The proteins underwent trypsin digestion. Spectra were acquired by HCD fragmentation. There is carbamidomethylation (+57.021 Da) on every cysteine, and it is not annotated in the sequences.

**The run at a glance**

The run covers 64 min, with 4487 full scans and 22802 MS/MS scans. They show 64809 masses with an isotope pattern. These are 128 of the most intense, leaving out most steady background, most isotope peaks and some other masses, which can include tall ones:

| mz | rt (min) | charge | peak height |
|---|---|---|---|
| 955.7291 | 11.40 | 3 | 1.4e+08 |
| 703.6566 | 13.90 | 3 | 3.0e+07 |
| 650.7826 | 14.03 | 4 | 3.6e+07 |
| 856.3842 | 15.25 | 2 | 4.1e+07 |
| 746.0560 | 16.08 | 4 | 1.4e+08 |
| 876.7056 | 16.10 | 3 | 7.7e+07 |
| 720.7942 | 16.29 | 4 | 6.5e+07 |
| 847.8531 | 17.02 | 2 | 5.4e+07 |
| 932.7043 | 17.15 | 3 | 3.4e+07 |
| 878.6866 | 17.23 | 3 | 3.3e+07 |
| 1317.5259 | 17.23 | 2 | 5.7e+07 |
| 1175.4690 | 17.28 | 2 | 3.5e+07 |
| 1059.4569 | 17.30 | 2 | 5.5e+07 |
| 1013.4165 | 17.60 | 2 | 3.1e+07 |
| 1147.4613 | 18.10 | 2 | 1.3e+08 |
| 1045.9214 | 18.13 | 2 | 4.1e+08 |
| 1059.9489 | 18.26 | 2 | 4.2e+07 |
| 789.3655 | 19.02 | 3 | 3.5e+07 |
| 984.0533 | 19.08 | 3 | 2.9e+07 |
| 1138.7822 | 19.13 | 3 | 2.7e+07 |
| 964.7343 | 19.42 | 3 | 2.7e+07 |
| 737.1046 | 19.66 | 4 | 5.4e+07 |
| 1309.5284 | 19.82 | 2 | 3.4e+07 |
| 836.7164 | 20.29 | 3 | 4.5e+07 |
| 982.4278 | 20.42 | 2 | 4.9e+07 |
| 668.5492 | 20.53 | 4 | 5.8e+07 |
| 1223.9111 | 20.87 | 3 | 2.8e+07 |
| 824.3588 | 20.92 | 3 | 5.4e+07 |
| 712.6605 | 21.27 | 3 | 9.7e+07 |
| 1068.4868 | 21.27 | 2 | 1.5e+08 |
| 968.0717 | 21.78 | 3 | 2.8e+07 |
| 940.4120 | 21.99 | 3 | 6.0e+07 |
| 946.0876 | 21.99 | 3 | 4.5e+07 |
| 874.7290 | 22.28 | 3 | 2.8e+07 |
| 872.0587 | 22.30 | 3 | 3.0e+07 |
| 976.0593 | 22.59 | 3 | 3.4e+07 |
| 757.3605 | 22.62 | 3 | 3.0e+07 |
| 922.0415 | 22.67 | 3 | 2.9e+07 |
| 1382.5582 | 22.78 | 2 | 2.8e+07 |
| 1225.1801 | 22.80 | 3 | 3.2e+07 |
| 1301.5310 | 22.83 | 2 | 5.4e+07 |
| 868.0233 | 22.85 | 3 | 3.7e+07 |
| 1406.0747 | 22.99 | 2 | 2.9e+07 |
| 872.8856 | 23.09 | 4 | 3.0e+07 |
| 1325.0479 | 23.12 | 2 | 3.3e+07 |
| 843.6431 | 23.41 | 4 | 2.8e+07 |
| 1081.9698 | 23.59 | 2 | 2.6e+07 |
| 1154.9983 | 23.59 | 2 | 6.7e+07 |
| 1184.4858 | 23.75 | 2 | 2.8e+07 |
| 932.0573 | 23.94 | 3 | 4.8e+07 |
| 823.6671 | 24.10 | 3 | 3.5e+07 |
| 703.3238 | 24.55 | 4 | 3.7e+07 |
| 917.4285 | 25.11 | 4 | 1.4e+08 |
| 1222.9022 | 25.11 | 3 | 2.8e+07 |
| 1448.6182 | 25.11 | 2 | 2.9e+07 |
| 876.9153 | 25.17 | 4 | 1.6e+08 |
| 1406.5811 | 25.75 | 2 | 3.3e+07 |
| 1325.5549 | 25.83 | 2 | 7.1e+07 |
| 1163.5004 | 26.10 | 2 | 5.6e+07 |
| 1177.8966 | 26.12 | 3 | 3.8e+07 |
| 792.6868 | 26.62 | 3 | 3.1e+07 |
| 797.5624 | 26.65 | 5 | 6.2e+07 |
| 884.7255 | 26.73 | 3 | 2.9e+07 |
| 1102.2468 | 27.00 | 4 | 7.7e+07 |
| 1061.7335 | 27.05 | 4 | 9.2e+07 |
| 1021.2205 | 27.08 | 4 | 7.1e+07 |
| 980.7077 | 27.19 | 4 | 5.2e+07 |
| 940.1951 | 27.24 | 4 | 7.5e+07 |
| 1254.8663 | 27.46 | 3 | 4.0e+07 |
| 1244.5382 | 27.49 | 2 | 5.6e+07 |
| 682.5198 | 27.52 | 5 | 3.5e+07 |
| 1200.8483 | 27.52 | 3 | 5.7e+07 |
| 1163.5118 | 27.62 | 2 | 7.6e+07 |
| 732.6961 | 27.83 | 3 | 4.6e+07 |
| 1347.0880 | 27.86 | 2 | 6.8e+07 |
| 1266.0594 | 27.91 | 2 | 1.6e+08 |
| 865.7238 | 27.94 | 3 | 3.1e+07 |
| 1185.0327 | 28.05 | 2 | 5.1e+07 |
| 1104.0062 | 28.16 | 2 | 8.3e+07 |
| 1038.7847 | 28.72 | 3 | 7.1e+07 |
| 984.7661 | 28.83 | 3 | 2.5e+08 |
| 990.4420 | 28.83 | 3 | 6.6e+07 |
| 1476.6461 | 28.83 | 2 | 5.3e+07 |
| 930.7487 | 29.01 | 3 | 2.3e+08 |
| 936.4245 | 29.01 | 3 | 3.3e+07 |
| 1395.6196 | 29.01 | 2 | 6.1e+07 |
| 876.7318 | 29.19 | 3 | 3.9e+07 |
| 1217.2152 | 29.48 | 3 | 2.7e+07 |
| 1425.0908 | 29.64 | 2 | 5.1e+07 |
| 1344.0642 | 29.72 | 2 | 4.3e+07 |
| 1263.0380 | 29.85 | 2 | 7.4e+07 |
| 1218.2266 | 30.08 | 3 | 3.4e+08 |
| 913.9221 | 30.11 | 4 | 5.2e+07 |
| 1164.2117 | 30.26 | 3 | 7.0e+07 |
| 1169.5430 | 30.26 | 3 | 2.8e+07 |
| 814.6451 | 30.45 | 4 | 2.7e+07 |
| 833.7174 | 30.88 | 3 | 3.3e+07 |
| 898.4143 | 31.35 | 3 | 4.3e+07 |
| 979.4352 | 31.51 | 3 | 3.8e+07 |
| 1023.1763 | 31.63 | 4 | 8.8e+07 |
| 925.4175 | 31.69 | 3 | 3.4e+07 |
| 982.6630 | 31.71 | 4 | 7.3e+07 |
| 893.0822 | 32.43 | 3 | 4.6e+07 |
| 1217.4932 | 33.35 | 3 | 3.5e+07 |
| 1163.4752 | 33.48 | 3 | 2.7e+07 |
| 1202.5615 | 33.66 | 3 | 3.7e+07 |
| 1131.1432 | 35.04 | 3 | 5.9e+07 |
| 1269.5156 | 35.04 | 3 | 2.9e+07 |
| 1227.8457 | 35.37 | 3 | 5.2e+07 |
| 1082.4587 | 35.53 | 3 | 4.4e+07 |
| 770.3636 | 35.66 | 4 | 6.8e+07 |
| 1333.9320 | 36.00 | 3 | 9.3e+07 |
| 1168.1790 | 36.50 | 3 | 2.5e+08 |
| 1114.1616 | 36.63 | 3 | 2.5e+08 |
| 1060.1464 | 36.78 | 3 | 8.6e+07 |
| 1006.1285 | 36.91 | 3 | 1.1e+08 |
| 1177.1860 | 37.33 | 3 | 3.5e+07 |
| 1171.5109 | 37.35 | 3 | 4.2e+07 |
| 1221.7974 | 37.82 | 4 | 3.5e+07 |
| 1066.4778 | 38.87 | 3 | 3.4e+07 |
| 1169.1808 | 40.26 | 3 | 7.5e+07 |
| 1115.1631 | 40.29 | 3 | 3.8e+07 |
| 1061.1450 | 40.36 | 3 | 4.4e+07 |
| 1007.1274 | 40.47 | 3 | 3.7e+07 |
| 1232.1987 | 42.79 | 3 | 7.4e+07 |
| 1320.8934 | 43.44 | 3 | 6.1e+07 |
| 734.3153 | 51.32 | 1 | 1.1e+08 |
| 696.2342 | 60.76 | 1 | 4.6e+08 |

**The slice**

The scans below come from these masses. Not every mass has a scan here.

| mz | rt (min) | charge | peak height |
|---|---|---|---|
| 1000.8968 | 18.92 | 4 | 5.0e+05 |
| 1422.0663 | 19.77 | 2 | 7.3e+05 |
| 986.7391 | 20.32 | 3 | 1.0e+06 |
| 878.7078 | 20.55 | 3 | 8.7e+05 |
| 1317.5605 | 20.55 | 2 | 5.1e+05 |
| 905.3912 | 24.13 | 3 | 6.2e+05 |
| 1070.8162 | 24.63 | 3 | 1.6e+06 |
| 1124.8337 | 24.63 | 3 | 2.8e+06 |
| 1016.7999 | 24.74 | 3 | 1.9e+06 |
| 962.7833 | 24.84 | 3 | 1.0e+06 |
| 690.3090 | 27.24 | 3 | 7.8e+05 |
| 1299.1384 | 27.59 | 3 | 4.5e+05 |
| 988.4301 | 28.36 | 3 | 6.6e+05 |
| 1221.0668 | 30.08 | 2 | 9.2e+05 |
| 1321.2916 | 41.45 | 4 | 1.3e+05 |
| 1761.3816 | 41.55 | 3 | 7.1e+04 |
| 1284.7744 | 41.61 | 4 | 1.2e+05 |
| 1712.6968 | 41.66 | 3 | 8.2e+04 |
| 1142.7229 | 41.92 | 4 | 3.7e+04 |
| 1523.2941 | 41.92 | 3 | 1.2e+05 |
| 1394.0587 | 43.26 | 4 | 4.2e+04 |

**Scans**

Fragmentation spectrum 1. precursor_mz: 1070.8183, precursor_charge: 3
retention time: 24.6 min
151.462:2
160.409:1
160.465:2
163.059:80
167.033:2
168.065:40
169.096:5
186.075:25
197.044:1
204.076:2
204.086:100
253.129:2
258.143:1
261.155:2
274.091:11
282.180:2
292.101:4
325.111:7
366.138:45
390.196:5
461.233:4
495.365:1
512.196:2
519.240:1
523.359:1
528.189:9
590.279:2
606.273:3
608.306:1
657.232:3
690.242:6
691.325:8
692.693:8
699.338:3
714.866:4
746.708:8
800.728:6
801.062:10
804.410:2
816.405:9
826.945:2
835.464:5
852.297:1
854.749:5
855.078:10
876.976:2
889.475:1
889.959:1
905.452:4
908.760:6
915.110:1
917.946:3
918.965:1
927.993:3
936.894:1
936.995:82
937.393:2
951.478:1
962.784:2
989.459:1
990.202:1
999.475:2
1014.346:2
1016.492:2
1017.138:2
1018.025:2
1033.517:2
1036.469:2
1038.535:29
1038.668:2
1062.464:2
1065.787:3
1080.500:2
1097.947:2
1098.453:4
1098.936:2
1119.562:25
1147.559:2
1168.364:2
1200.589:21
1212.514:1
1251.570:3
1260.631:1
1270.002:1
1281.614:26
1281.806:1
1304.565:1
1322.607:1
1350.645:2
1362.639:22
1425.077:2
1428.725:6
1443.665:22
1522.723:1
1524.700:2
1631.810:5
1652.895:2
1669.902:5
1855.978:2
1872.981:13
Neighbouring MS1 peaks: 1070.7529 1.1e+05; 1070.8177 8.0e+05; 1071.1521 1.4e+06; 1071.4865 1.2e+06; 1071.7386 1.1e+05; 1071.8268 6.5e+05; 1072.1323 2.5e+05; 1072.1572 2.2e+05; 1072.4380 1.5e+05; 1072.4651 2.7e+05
Identified fragments:
390.196 y3
461.233 y4
590.279 y5
691.325 y6
804.410 y7
905.452 y8
1033.517 y9
1147.559 y10
1260.631 y11
1428.725 y13
714.866 y13^2+
523.359 b5
258.143 y2-18
1016.492 y9-17
495.365 a5
168.065 ox HexNAc-2H2O
186.075 ox HexNAc-H2O
204.086 ox HexNAc
366.138 ox HexHexNAc
528.189 ox Hex2HexNAc
692.693 Y2^3+
746.708 Y3^3+
800.728 Y4^3+
835.464 Y0^2+
854.749 Y5^3+
936.995 Y1^2+
1038.535 Y2^2+
1119.562 Y3^2+
1200.589 Y4^2+
1281.614 Y5^2+
1669.902 Y0
1872.981 Y1
169.096 PA internal
282.180 IPA internal
801.062 Y4^3+ 13C
855.078 Y5^3+ 13C
Candidate sequences:
* KIPAINQTITEANEK carrying about 1541 Da of N-glycan of unsettled composition [probable]

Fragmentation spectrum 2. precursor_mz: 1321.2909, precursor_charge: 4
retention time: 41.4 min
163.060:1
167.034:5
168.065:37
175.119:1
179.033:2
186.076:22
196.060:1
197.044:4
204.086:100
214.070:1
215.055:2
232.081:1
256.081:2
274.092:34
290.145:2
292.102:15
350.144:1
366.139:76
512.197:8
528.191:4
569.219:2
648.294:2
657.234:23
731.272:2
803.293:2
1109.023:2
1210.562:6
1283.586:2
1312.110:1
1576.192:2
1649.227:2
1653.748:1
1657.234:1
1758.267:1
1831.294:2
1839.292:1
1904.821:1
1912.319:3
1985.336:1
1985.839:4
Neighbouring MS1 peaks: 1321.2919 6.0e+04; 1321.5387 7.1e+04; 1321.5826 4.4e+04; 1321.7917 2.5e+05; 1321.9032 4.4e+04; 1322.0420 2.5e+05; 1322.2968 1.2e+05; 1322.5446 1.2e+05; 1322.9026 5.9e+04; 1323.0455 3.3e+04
Identified fragments: nothing assigned
Candidate sequences: no confident match

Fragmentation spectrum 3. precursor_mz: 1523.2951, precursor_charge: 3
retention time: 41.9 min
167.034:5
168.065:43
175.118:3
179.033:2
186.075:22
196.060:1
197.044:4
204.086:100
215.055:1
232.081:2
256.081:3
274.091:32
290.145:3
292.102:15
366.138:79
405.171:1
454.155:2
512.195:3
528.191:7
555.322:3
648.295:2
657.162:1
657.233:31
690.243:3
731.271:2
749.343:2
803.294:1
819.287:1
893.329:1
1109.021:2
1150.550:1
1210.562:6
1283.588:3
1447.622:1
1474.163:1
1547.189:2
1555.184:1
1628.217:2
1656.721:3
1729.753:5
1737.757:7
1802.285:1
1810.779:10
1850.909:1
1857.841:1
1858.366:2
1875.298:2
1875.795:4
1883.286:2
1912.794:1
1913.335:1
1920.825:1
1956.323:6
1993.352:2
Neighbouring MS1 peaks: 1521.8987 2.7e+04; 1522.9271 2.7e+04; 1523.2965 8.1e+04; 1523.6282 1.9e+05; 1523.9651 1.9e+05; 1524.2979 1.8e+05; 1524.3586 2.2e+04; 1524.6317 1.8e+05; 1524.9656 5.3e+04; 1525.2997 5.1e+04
Identified fragments:
175.118 y1
290.145 y2
405.171 y3
648.295 y6
749.343 y7
168.065 ox HexNAc-2H2O
186.075 ox HexNAc-H2O
204.086 ox HexNAc
274.091 ox NeuAc-H2O
292.102 ox NeuAc
366.138 ox HexHexNAc
512.195 ox HexHexNAcFuc
528.191 ox Hex2HexNAc
657.233 ox HexHexNAcNeuAc
1109.021 Y0^2+
1210.562 Y1^2+
1283.588 Y1+Fuc^2+
1474.163 Y4^2+
1555.184 Y5^2+
Candidate sequences:
* SLGSGGSVSQLFSN(HexNAc4Hex5Fuc1NeuAc2)FTGSVDDR [probable]

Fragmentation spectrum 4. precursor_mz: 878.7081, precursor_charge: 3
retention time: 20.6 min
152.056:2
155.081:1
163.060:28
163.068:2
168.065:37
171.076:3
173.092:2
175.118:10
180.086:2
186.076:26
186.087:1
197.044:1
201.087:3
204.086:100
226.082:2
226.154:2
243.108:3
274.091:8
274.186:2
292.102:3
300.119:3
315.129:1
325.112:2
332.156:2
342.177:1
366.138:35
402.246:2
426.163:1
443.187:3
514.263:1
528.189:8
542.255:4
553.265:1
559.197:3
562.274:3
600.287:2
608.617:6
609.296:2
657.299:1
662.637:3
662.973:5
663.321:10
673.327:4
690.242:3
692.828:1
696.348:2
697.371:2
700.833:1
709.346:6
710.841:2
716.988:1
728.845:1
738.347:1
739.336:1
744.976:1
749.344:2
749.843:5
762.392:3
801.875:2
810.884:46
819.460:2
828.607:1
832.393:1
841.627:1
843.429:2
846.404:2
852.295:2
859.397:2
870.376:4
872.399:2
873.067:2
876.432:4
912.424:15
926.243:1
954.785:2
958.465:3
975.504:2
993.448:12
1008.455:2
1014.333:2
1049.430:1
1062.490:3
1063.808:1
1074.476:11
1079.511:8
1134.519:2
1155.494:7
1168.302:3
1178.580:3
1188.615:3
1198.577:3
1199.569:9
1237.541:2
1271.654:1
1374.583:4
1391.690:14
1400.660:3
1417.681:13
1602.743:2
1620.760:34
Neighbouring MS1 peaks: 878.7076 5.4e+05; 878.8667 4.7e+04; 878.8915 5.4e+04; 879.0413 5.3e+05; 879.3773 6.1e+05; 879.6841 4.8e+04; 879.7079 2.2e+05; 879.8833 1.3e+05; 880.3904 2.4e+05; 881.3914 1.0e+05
Identified fragments:
175.118 y1
274.186 y2
402.246 y3
562.274 y4
663.321 y5
762.392 y6
876.432 y7
975.504 y8
201.087 b2
315.129 b3
443.187 b4
542.255 b5
859.397 y7-17
958.465 y8-17
426.163 b4-17
173.092 a2
514.263 a5
168.065 ox HexNAc-2H2O
186.076 ox HexNAc-H2O
204.086 ox HexNAc
366.138 ox HexHexNAc
528.189 ox Hex2HexNAc
608.617 Y2^3+
662.637 Y3^3+
709.346 Y0^2+
810.884 Y1^2+
912.424 Y2^2+
993.448 Y3^2+
1074.476 Y4^2+
1155.494 Y5^2+
1417.681 Y0
1620.760 Y1
243.108 NQ internal
342.177 NQV internal
662.973 Y3^3+ 13C
Candidate sequences:
* AENQVNVTCQVR plus an N-glycan near 1216 Da; its composition is open [probable]

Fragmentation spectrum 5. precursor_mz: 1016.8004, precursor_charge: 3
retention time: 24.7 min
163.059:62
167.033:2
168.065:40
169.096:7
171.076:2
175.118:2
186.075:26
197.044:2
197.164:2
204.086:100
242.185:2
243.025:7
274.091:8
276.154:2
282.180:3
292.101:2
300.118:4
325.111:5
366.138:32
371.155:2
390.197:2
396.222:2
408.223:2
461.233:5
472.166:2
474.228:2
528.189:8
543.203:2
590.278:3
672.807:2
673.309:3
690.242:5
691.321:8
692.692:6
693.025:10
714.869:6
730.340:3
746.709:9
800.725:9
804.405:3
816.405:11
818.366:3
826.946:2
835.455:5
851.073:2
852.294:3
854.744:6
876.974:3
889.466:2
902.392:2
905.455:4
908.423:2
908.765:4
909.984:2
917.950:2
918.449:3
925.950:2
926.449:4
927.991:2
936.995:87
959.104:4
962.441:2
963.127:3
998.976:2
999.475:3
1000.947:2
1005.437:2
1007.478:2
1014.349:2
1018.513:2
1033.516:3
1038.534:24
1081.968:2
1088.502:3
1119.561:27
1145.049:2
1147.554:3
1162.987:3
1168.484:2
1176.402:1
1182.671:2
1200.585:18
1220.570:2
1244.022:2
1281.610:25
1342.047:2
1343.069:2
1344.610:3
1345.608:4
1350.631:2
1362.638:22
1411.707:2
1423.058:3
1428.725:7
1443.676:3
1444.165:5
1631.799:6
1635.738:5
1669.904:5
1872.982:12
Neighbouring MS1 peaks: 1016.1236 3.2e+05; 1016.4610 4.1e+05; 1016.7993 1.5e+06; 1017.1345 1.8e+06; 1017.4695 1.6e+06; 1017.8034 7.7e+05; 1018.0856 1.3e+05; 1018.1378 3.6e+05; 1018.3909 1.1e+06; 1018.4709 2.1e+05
Identified fragments:
276.154 y2
390.197 y3
461.233 y4
590.278 y5
691.321 y6
804.405 y7
905.455 y8
1033.516 y9
1147.554 y10
1428.725 y13
714.869 y13^2+
242.185 b2
673.309 y6-18
1411.707 y13-17
168.065 ox HexNAc-2H2O
186.075 ox HexNAc-H2O
204.086 ox HexNAc
366.138 ox HexHexNAc
528.189 ox Hex2HexNAc
692.692 Y2^3+
746.709 Y3^3+
800.725 Y4^3+
835.455 Y0^2+
854.744 Y5^3+
936.995 Y1^2+
1038.534 Y2^2+
1119.561 Y3^2+
1200.585 Y4^2+
1281.610 Y5^2+
1669.904 Y0
1872.982 Y1
169.096 PA internal
282.180 IPA internal
396.222 PAIN internal
693.025 Y2^3+ 13C
Candidate sequences:
* KIPAINQTITEANEK with an N-glycan of about 1378 Da, composition not settled [probable]

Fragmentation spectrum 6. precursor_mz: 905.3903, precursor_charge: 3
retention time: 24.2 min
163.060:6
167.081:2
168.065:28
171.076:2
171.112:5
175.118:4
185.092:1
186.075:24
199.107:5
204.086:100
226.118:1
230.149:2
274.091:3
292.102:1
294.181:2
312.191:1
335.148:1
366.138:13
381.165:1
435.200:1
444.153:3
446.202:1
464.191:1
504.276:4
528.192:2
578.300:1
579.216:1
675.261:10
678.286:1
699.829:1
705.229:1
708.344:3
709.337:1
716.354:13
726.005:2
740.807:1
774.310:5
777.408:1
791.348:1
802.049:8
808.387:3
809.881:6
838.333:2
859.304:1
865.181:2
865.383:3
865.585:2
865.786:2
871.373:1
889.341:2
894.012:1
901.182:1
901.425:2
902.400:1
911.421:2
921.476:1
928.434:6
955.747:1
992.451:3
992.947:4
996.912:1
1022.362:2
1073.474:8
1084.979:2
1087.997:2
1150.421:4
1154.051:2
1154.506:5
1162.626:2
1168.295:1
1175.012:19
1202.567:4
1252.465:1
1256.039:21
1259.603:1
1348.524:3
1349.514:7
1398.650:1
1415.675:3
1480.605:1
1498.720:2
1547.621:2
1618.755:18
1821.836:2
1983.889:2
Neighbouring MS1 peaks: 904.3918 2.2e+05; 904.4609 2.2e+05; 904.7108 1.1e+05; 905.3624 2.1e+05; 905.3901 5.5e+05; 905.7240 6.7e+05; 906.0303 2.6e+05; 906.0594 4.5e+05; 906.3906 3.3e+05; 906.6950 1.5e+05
Identified fragments:
175.118 y1
578.300 y4
808.387 y6
921.476 y7
381.165 b3
709.337 b6
168.065 ox HexNAc-2H2O
186.075 ox HexNAc-H2O
204.086 ox HexNAc
366.138 ox HexHexNAc
528.192 ox Hex2HexNAc
708.344 Y0^2+
809.881 Y1^2+
911.421 Y2^2+
992.451 Y3^2+
1073.474 Y4^2+
1154.506 Y5^2+
1415.675 Y0
1618.755 Y1
1821.836 Y2
1983.889 Y3
992.947 Y3^2+ 13C
Candidate sequences:
* WGHNITEFQQR, glycosylated (about 1298 Da of glycan, composition uncertain) [probable]

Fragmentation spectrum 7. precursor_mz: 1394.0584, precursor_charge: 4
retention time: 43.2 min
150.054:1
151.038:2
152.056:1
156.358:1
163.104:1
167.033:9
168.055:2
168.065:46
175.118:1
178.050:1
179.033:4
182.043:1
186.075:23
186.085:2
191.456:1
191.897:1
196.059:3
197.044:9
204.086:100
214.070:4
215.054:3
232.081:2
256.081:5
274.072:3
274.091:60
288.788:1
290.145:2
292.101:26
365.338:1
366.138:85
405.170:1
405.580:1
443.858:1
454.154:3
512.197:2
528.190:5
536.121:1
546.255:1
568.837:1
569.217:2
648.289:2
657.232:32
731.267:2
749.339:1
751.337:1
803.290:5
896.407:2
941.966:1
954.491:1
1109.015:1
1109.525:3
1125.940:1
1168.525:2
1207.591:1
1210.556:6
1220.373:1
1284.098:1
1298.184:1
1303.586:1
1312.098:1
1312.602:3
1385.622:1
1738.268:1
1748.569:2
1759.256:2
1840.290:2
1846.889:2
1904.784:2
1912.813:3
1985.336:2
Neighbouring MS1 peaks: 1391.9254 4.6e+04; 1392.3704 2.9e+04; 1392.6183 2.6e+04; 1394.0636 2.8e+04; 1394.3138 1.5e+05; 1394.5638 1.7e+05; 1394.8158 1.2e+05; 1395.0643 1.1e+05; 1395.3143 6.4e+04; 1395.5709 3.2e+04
Identified fragments:
175.118 y1
290.145 y2
405.170 y3
648.289 y6
749.339 y7
896.407 y8
546.255 b7
1207.591 b13
168.065 ox HexNAc-2H2O
186.075 ox HexNAc-H2O
204.086 ox HexNAc
274.091 ox NeuAc-H2O
292.101 ox NeuAc
366.138 ox HexHexNAc
512.197 ox HexHexNAcFuc
528.190 ox Hex2HexNAc
657.232 ox HexHexNAcNeuAc
1109.015 Y0^2+
1210.556 Y1^2+
1312.098 Y2^2+
1109.525 Y0^2+ 13C
1312.602 Y2^2+ 13C
Candidate sequences:
* SLGSGGSVSQLFSNFTGSVDDR plus an N-glycan near 3356 Da; its composition is open [probable]

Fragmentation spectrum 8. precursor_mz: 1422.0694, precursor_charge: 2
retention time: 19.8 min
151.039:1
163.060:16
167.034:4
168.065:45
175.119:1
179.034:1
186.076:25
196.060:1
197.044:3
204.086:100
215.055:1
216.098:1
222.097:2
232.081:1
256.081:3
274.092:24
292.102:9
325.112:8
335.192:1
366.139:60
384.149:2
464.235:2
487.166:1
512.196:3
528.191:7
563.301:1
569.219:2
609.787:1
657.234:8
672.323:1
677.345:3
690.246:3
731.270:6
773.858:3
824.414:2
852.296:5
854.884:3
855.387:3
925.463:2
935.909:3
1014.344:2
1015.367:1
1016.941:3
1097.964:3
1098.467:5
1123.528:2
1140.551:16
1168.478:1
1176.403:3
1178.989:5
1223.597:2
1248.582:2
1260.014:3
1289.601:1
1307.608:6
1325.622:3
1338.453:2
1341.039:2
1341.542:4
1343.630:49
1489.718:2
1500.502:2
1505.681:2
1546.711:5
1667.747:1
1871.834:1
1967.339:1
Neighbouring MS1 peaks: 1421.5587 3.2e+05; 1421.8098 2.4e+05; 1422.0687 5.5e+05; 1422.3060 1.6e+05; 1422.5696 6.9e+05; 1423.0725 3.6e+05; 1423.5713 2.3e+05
Identified fragments:
335.192 y3
464.235 y4
563.301 y5
677.345 y6
824.414 y7
925.463 y8
216.098 b2
168.065 ox HexNAc-2H2O
186.076 ox HexNAc-H2O
204.086 ox HexNAc
366.139 ox HexHexNAc
528.191 ox Hex2HexNAc
672.323 Y1^2+
773.858 Y2^2+
854.884 Y3^2+
935.909 Y4^2+
1016.941 Y5^2+
1140.551 Y0
1343.630 Y1
1546.711 Y2
855.387 Y3^2+ 13C
Candidate sequences:
* NTTFNVESTK plus an N-glycan near 1703 Da; its composition is open [probable]

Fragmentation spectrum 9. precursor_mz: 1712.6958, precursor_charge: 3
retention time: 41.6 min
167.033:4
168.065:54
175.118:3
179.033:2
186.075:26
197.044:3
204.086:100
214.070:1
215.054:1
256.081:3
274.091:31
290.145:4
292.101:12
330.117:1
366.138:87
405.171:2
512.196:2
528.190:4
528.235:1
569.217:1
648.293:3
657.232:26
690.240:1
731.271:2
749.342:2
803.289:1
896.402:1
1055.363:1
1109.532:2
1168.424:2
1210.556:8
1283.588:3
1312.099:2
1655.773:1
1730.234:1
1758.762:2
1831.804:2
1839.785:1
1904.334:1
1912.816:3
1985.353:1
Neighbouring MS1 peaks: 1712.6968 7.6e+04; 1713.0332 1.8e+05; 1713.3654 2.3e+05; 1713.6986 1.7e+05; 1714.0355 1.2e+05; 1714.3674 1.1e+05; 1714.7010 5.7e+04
Identified fragments:
175.118 y1
290.145 y2
405.171 y3
648.293 y6
749.342 y7
896.402 y8
528.235 b7-18
168.065 ox HexNAc-2H2O
186.075 ox HexNAc-H2O
204.086 ox HexNAc
274.091 ox NeuAc-H2O
292.101 ox NeuAc
366.138 ox HexHexNAc
512.196 ox HexHexNAcFuc
528.190 ox Hex2HexNAc
657.232 ox HexHexNAcNeuAc
1210.556 Y1^2+
1283.588 Y1+Fuc^2+
1312.099 Y2^2+
Candidate sequences:
* SLGSGGSVSQLFSN(HexNAc6Hex6Fuc1NeuAc2)FTGSVDDR [probable]

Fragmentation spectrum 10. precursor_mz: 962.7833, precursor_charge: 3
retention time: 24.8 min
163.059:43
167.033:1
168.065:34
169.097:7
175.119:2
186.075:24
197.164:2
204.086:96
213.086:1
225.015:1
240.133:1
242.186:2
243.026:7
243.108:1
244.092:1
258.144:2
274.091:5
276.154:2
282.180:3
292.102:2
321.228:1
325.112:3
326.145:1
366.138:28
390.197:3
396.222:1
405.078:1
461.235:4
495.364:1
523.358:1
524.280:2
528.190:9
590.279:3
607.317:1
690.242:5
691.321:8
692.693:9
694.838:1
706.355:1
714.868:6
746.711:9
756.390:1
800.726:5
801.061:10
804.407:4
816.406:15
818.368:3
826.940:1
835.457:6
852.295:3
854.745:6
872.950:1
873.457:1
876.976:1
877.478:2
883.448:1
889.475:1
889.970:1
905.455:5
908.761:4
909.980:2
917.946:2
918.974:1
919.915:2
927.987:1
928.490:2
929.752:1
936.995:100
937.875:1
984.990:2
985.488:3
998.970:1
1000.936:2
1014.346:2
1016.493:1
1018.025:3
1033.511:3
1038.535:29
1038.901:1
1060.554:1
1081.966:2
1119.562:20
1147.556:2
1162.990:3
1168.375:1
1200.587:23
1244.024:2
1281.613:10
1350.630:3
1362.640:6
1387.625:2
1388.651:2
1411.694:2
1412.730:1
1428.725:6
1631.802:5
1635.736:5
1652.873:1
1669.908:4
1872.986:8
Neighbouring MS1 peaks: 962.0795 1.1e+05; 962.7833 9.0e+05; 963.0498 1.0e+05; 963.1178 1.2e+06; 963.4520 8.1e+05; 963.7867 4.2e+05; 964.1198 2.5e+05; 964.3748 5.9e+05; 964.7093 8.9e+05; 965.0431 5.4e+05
Identified fragments:
276.154 y2
390.197 y3
461.235 y4
590.279 y5
691.321 y6
804.407 y7
905.455 y8
1033.511 y9
1147.556 y10
1428.725 y13
714.868 y13^2+
242.186 b2
523.358 b5
258.144 y2-18
1016.493 y9-17
1411.694 y13-17
706.355 y13-17^2+
321.228 b3-18
495.364 a5
168.065 ox HexNAc-2H2O
186.075 ox HexNAc-H2O
204.086 ox HexNAc
366.138 ox HexHexNAc
528.190 ox Hex2HexNAc
692.693 Y2^3+
746.711 Y3^3+
800.726 Y4^3+
835.457 Y0^2+
854.745 Y5^3+
936.995 Y1^2+
1038.535 Y2^2+
1119.562 Y3^2+
1200.587 Y4^2+
1281.613 Y5^2+
1669.908 Y0
1872.986 Y1
169.097 PA internal
243.108 NQ internal
244.092 NE internal
282.180 IPA internal
396.222 PAIN internal
524.280 PAINQ internal
801.061 Y4^3+ 13C
Candidate sequences:
* KIPAINQTITEANEK with an N-glycan of about 1216 Da, composition not settled [probable]

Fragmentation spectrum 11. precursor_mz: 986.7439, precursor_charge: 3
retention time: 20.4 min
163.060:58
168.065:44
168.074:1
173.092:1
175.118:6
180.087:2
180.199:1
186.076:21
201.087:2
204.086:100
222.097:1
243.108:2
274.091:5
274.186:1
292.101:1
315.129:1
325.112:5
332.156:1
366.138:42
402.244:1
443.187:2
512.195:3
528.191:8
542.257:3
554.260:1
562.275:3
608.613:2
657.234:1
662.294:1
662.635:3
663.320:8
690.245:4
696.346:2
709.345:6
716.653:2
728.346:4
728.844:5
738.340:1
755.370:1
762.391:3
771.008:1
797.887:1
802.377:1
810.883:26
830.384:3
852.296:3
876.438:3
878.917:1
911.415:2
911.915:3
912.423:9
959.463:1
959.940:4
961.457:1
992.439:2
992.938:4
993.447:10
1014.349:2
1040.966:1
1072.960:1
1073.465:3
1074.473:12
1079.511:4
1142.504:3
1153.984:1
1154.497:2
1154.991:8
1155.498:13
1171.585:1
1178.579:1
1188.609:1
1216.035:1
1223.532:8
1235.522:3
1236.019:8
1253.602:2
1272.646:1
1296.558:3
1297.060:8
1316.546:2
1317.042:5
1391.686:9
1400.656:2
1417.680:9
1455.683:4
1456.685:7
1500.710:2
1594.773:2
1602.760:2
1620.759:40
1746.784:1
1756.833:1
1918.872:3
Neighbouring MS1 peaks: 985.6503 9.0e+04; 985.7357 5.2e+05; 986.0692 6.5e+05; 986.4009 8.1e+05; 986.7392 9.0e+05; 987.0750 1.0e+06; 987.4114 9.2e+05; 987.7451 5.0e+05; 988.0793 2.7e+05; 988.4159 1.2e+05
Identified fragments:
175.118 y1
274.186 y2
402.244 y3
562.275 y4
663.320 y5
762.391 y6
876.438 y7
201.087 b2
315.129 b3
443.187 b4
542.257 b5
755.370 b7
738.340 b7-17
173.092 a2
168.065 ox HexNAc-2H2O
186.076 ox HexNAc-H2O
204.086 ox HexNAc
366.138 ox HexHexNAc
528.191 ox Hex2HexNAc
608.613 Y2^3+
662.635 Y3^3+
709.345 Y0^2+
716.653 Y4^3+
810.883 Y1^2+
912.423 Y2^2+
993.447 Y3^2+
1074.473 Y4^2+
1155.498 Y5^2+
1417.680 Y0
1620.759 Y1
243.108 NQ internal
Candidate sequences:
* AENQVNVTCQVR with an N-glycan of about 1541 Da, composition not settled [probable]

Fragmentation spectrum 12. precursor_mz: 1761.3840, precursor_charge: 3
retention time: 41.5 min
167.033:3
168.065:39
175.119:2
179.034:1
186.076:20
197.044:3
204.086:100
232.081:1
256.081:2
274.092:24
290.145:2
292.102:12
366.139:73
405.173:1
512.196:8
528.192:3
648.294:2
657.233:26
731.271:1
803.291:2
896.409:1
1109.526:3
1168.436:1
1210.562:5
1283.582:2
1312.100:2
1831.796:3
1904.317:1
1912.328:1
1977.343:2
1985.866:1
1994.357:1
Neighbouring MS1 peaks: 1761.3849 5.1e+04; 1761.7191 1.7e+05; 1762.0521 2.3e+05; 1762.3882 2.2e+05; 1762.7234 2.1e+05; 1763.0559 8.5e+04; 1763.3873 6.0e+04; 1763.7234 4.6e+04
Identified fragments:
175.119 y1
290.145 y2
405.173 y3
648.294 y6
896.409 y8
168.065 ox HexNAc-2H2O
186.076 ox HexNAc-H2O
204.086 ox HexNAc
274.092 ox NeuAc-H2O
292.102 ox NeuAc
366.139 ox HexHexNAc
512.196 ox HexHexNAcFuc
528.192 ox Hex2HexNAc
657.233 ox HexHexNAcNeuAc
1210.562 Y1^2+
1283.582 Y1+Fuc^2+
1312.100 Y2^2+
Candidate sequences:
* SLGSGGSVSQLFSNFTGSVDDR with an N-glycan of about 3065 Da, composition not settled [probable]

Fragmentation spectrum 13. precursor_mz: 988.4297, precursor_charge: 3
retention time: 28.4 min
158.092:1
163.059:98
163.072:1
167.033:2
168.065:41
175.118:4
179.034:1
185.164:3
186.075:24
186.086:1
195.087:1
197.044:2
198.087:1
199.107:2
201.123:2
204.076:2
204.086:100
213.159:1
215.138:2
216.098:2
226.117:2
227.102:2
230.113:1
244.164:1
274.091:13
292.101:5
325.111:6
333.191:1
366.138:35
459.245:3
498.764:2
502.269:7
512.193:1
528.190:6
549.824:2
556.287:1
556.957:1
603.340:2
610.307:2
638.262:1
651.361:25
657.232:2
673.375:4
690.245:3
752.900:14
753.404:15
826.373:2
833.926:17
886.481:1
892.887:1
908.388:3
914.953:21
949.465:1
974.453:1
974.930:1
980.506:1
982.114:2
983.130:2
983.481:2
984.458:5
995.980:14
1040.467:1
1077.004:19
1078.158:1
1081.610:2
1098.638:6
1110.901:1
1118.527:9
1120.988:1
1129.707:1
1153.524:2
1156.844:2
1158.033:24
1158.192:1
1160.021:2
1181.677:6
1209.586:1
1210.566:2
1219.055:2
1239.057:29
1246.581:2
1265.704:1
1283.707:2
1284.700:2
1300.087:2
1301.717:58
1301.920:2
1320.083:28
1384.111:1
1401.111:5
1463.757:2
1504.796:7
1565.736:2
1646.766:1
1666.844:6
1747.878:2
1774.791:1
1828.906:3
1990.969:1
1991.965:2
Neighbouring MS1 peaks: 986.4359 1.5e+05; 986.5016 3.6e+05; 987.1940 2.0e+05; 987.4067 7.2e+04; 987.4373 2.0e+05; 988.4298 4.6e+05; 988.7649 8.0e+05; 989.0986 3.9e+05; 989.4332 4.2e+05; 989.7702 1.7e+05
Identified fragments:
175.118 y1
459.245 y3
673.375 y5
886.481 y7
213.159 b2
158.092 y1-17
185.164 a2
168.065 ox HexNAc-2H2O
186.075 ox HexNAc-H2O
204.086 ox HexNAc
366.138 ox HexHexNAc
502.269 Y2^3+
528.190 ox Hex2HexNAc
549.824 Y0^2+
556.287 Y3^3+
610.307 Y4^3+
651.361 Y1^2+
752.900 Y2^2+
833.926 Y3^2+
914.953 Y4^2+
995.980 Y5^2+
1098.638 Y0
1301.717 Y1
1504.796 Y2
1666.844 Y3
1828.906 Y4
201.123 VT internal
215.138 TI internal
753.404 Y2^2+ 13C
Candidate sequences:
* LVNVTIHFR carrying about 1865 Da of N-glycan of unsettled composition [probable]

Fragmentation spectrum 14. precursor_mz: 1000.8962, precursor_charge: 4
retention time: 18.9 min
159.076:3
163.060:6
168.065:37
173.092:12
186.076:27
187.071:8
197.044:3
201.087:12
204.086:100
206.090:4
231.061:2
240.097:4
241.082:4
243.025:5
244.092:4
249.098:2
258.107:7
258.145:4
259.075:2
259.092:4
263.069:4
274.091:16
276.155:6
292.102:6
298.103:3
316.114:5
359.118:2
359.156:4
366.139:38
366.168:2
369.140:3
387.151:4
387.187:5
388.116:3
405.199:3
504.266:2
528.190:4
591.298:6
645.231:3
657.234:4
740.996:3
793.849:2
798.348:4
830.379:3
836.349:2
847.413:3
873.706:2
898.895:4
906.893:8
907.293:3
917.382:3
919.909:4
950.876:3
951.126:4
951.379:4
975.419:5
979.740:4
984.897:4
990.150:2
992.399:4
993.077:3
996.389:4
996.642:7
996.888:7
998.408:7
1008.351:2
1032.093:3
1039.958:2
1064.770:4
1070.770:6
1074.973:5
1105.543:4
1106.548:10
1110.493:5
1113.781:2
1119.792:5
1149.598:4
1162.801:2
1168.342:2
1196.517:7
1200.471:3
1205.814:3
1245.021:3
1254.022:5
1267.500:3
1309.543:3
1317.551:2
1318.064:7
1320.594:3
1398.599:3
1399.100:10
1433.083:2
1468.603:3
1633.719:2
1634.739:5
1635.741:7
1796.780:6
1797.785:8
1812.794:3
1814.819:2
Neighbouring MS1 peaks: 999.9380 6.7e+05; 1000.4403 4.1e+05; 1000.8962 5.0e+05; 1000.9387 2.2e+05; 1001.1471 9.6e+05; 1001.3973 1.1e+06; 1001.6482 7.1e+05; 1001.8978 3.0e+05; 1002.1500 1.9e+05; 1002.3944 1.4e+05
Identified fragments:
276.155 y2
405.199 y3
504.266 y4
591.298 y5
847.413 y7
1320.594 y11
793.849 y13^2+
1812.794 y15
906.893 y15^2+
975.419 y16^2+
1074.973 y18^2+
1110.493 y19^2+
1196.517 y21^2+
1254.022 y22^2+
836.349 y22^3+
1318.064 y23^2+
917.382 y24^3+
1433.083 y25^2+
1468.603 y26^2+
998.408 y27^3+
1032.093 y28^3+
1267.500 y34^3+
950.876 y34^4+
201.087 b2
258.107 b3
387.151 b4
645.231 b6
907.293 b8
1008.351 b9
258.145 y2-18
387.187 y3-18
830.379 y7-17
1245.021 y22-18^2+
1309.543 y23-17^2+
240.097 b3-18
369.140 b4-18
173.092 a2
359.156 a4
984.897 prec-64^4+
996.389 prec-18^4+
996.642 prec-17^4+
244.092 GAD internal
298.103 EGE-18 internal
316.114 EGE internal
359.118 DDQ internal
951.126 y34^4+ 13C
951.379 y34^4+ 13C2
996.888 prec-17^4+ 13C
Candidate sequences:
* AEGEEEM(ox)DTGADDQDGDAAQHPEEHSEEQQQSVEEK [confident]

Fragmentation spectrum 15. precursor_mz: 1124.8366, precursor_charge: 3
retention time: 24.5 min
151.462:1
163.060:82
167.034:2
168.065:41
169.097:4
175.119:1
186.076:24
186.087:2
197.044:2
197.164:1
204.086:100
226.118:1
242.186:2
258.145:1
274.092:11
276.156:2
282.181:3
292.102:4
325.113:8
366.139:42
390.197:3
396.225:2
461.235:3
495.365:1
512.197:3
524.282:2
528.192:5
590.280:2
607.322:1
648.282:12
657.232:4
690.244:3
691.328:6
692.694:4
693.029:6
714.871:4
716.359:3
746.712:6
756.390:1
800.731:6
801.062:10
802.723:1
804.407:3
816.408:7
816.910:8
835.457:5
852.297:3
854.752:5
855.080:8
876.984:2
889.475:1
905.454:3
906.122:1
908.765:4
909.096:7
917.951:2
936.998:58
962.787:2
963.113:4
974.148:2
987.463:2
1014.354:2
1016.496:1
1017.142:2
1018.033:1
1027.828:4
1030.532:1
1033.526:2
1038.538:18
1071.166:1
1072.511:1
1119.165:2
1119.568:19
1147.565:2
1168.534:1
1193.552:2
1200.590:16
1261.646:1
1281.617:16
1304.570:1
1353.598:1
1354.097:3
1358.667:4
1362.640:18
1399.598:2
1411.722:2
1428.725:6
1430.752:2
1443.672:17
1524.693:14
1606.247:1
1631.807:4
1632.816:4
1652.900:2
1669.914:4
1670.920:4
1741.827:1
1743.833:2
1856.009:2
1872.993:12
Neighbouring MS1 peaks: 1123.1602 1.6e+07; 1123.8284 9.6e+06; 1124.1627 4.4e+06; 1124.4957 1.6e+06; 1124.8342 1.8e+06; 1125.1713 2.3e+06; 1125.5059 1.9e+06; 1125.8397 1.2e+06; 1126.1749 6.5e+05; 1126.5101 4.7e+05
Identified fragments:
276.156 y2
390.197 y3
461.235 y4
590.280 y5
691.328 y6
804.407 y7
905.454 y8
1033.526 y9
1147.565 y10
1428.725 y13
714.871 y13^2+
242.186 b2
258.145 y2-18
1016.496 y9-17
1411.722 y13-17
168.065 ox HexNAc-2H2O
186.076 ox HexNAc-H2O
204.086 ox HexNAc
366.139 ox HexHexNAc
528.192 ox Hex2HexNAc
692.694 Y2^3+
746.712 Y3^3+
800.731 Y4^3+
835.457 Y0^2+
854.752 Y5^3+
936.998 Y1^2+
1038.538 Y2^2+
1119.568 Y3^2+
1200.590 Y4^2+
1281.617 Y5^2+
1669.914 Y0
1872.993 Y1
169.097 PA internal
186.087 AN internal
282.181 IPA internal
396.225 PAIN internal
524.282 PAINQ internal
693.029 Y2^3+ 13C
801.062 Y4^3+ 13C
855.080 Y5^3+ 13C
1670.920 Y0 13C
Candidate sequences:
* KIPAINQTITEANEK plus an N-glycan near 1703 Da; its composition is open [probable]

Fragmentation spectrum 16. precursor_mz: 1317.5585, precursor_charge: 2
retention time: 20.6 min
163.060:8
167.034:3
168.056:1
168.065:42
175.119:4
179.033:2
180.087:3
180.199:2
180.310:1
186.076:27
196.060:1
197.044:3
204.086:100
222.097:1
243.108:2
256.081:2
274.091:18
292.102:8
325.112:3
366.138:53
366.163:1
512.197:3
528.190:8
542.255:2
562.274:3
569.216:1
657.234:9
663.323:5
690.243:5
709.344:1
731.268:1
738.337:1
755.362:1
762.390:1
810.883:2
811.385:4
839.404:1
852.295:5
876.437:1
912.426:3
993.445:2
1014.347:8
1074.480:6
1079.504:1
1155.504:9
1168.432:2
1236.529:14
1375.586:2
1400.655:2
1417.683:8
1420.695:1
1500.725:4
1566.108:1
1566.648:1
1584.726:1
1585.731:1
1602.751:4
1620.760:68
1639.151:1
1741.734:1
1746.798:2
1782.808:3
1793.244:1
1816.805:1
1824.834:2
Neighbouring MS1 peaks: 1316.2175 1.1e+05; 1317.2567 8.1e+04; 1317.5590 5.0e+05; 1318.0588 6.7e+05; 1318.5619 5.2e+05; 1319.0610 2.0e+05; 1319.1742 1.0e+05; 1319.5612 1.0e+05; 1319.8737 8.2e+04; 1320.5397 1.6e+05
Identified fragments:
175.119 y1
562.274 y4
663.323 y5
762.390 y6
876.437 y7
542.255 b5
755.362 b7
738.337 b7-17
168.065 ox HexNAc-2H2O
186.076 ox HexNAc-H2O
204.086 ox HexNAc
366.138 ox HexHexNAc
528.190 ox Hex2HexNAc
709.344 Y0^2+
810.883 Y1^2+
912.426 Y2^2+
993.445 Y3^2+
1074.480 Y4^2+
1155.504 Y5^2+
1417.683 Y0
1620.760 Y1
243.108 NQ internal
811.385 Y1^2+ 13C
Candidate sequences:
* AENQVNVTCQVR, glycosylated (about 1216 Da of glycan, composition uncertain) [probable]

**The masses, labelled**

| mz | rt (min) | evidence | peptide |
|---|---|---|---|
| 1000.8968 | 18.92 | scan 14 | AEGEEEM(ox)DTGADDQDGDAAQHPEEHSEEQQQSVEEK |
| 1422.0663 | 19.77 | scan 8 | NTTFNVESTK, glycosylated (about 1703 Da of glycan, composition uncertain) |
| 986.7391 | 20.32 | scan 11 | AENQVNVTCQVR, glycosylated (about 1541 Da of glycan, composition uncertain) |
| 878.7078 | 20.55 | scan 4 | AENQVNVTCQVR carrying about 1216 Da of N-glycan of unsettled composition |
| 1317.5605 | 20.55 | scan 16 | AENQVNVTCQVR with an N-glycan of about 1216 Da, composition not settled |
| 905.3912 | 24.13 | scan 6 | WGHNITEFQQR, glycosylated (about 1298 Da of glycan, composition uncertain) |
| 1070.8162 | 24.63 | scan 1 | KIPAINQTITEANEK plus an N-glycan near 1541 Da; its composition is open |
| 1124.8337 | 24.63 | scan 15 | KIPAINQTITEANEK plus an N-glycan near 1703 Da; its composition is open |
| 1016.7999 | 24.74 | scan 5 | KIPAINQTITEANEK carrying about 1378 Da of N-glycan of unsettled composition |
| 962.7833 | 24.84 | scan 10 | KIPAINQTITEANEK plus an N-glycan near 1216 Da; its composition is open |
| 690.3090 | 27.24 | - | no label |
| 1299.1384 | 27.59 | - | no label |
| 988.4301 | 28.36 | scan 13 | LVNVTIHFR, glycosylated (about 1865 Da of glycan, composition uncertain) |
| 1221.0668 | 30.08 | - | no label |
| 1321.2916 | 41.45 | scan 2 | no label |
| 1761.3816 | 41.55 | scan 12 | SLGSGGSVSQLFSNFTGSVDDR plus an N-glycan near 3065 Da; its composition is open |
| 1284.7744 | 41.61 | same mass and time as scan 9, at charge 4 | SLGSGGSVSQLFSN(HexNAc6Hex6Fuc1NeuAc2)FTGSVDDR |
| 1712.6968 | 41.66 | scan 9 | SLGSGGSVSQLFSN(HexNAc6Hex6Fuc1NeuAc2)FTGSVDDR |
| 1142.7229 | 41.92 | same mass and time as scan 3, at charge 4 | SLGSGGSVSQLFSN(HexNAc4Hex5Fuc1NeuAc2)FTGSVDDR |
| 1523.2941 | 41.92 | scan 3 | SLGSGGSVSQLFSN(HexNAc4Hex5Fuc1NeuAc2)FTGSVDDR |
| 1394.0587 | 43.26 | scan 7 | SLGSGGSVSQLFSNFTGSVDDR plus an N-glycan near 3356 Da; its composition is open |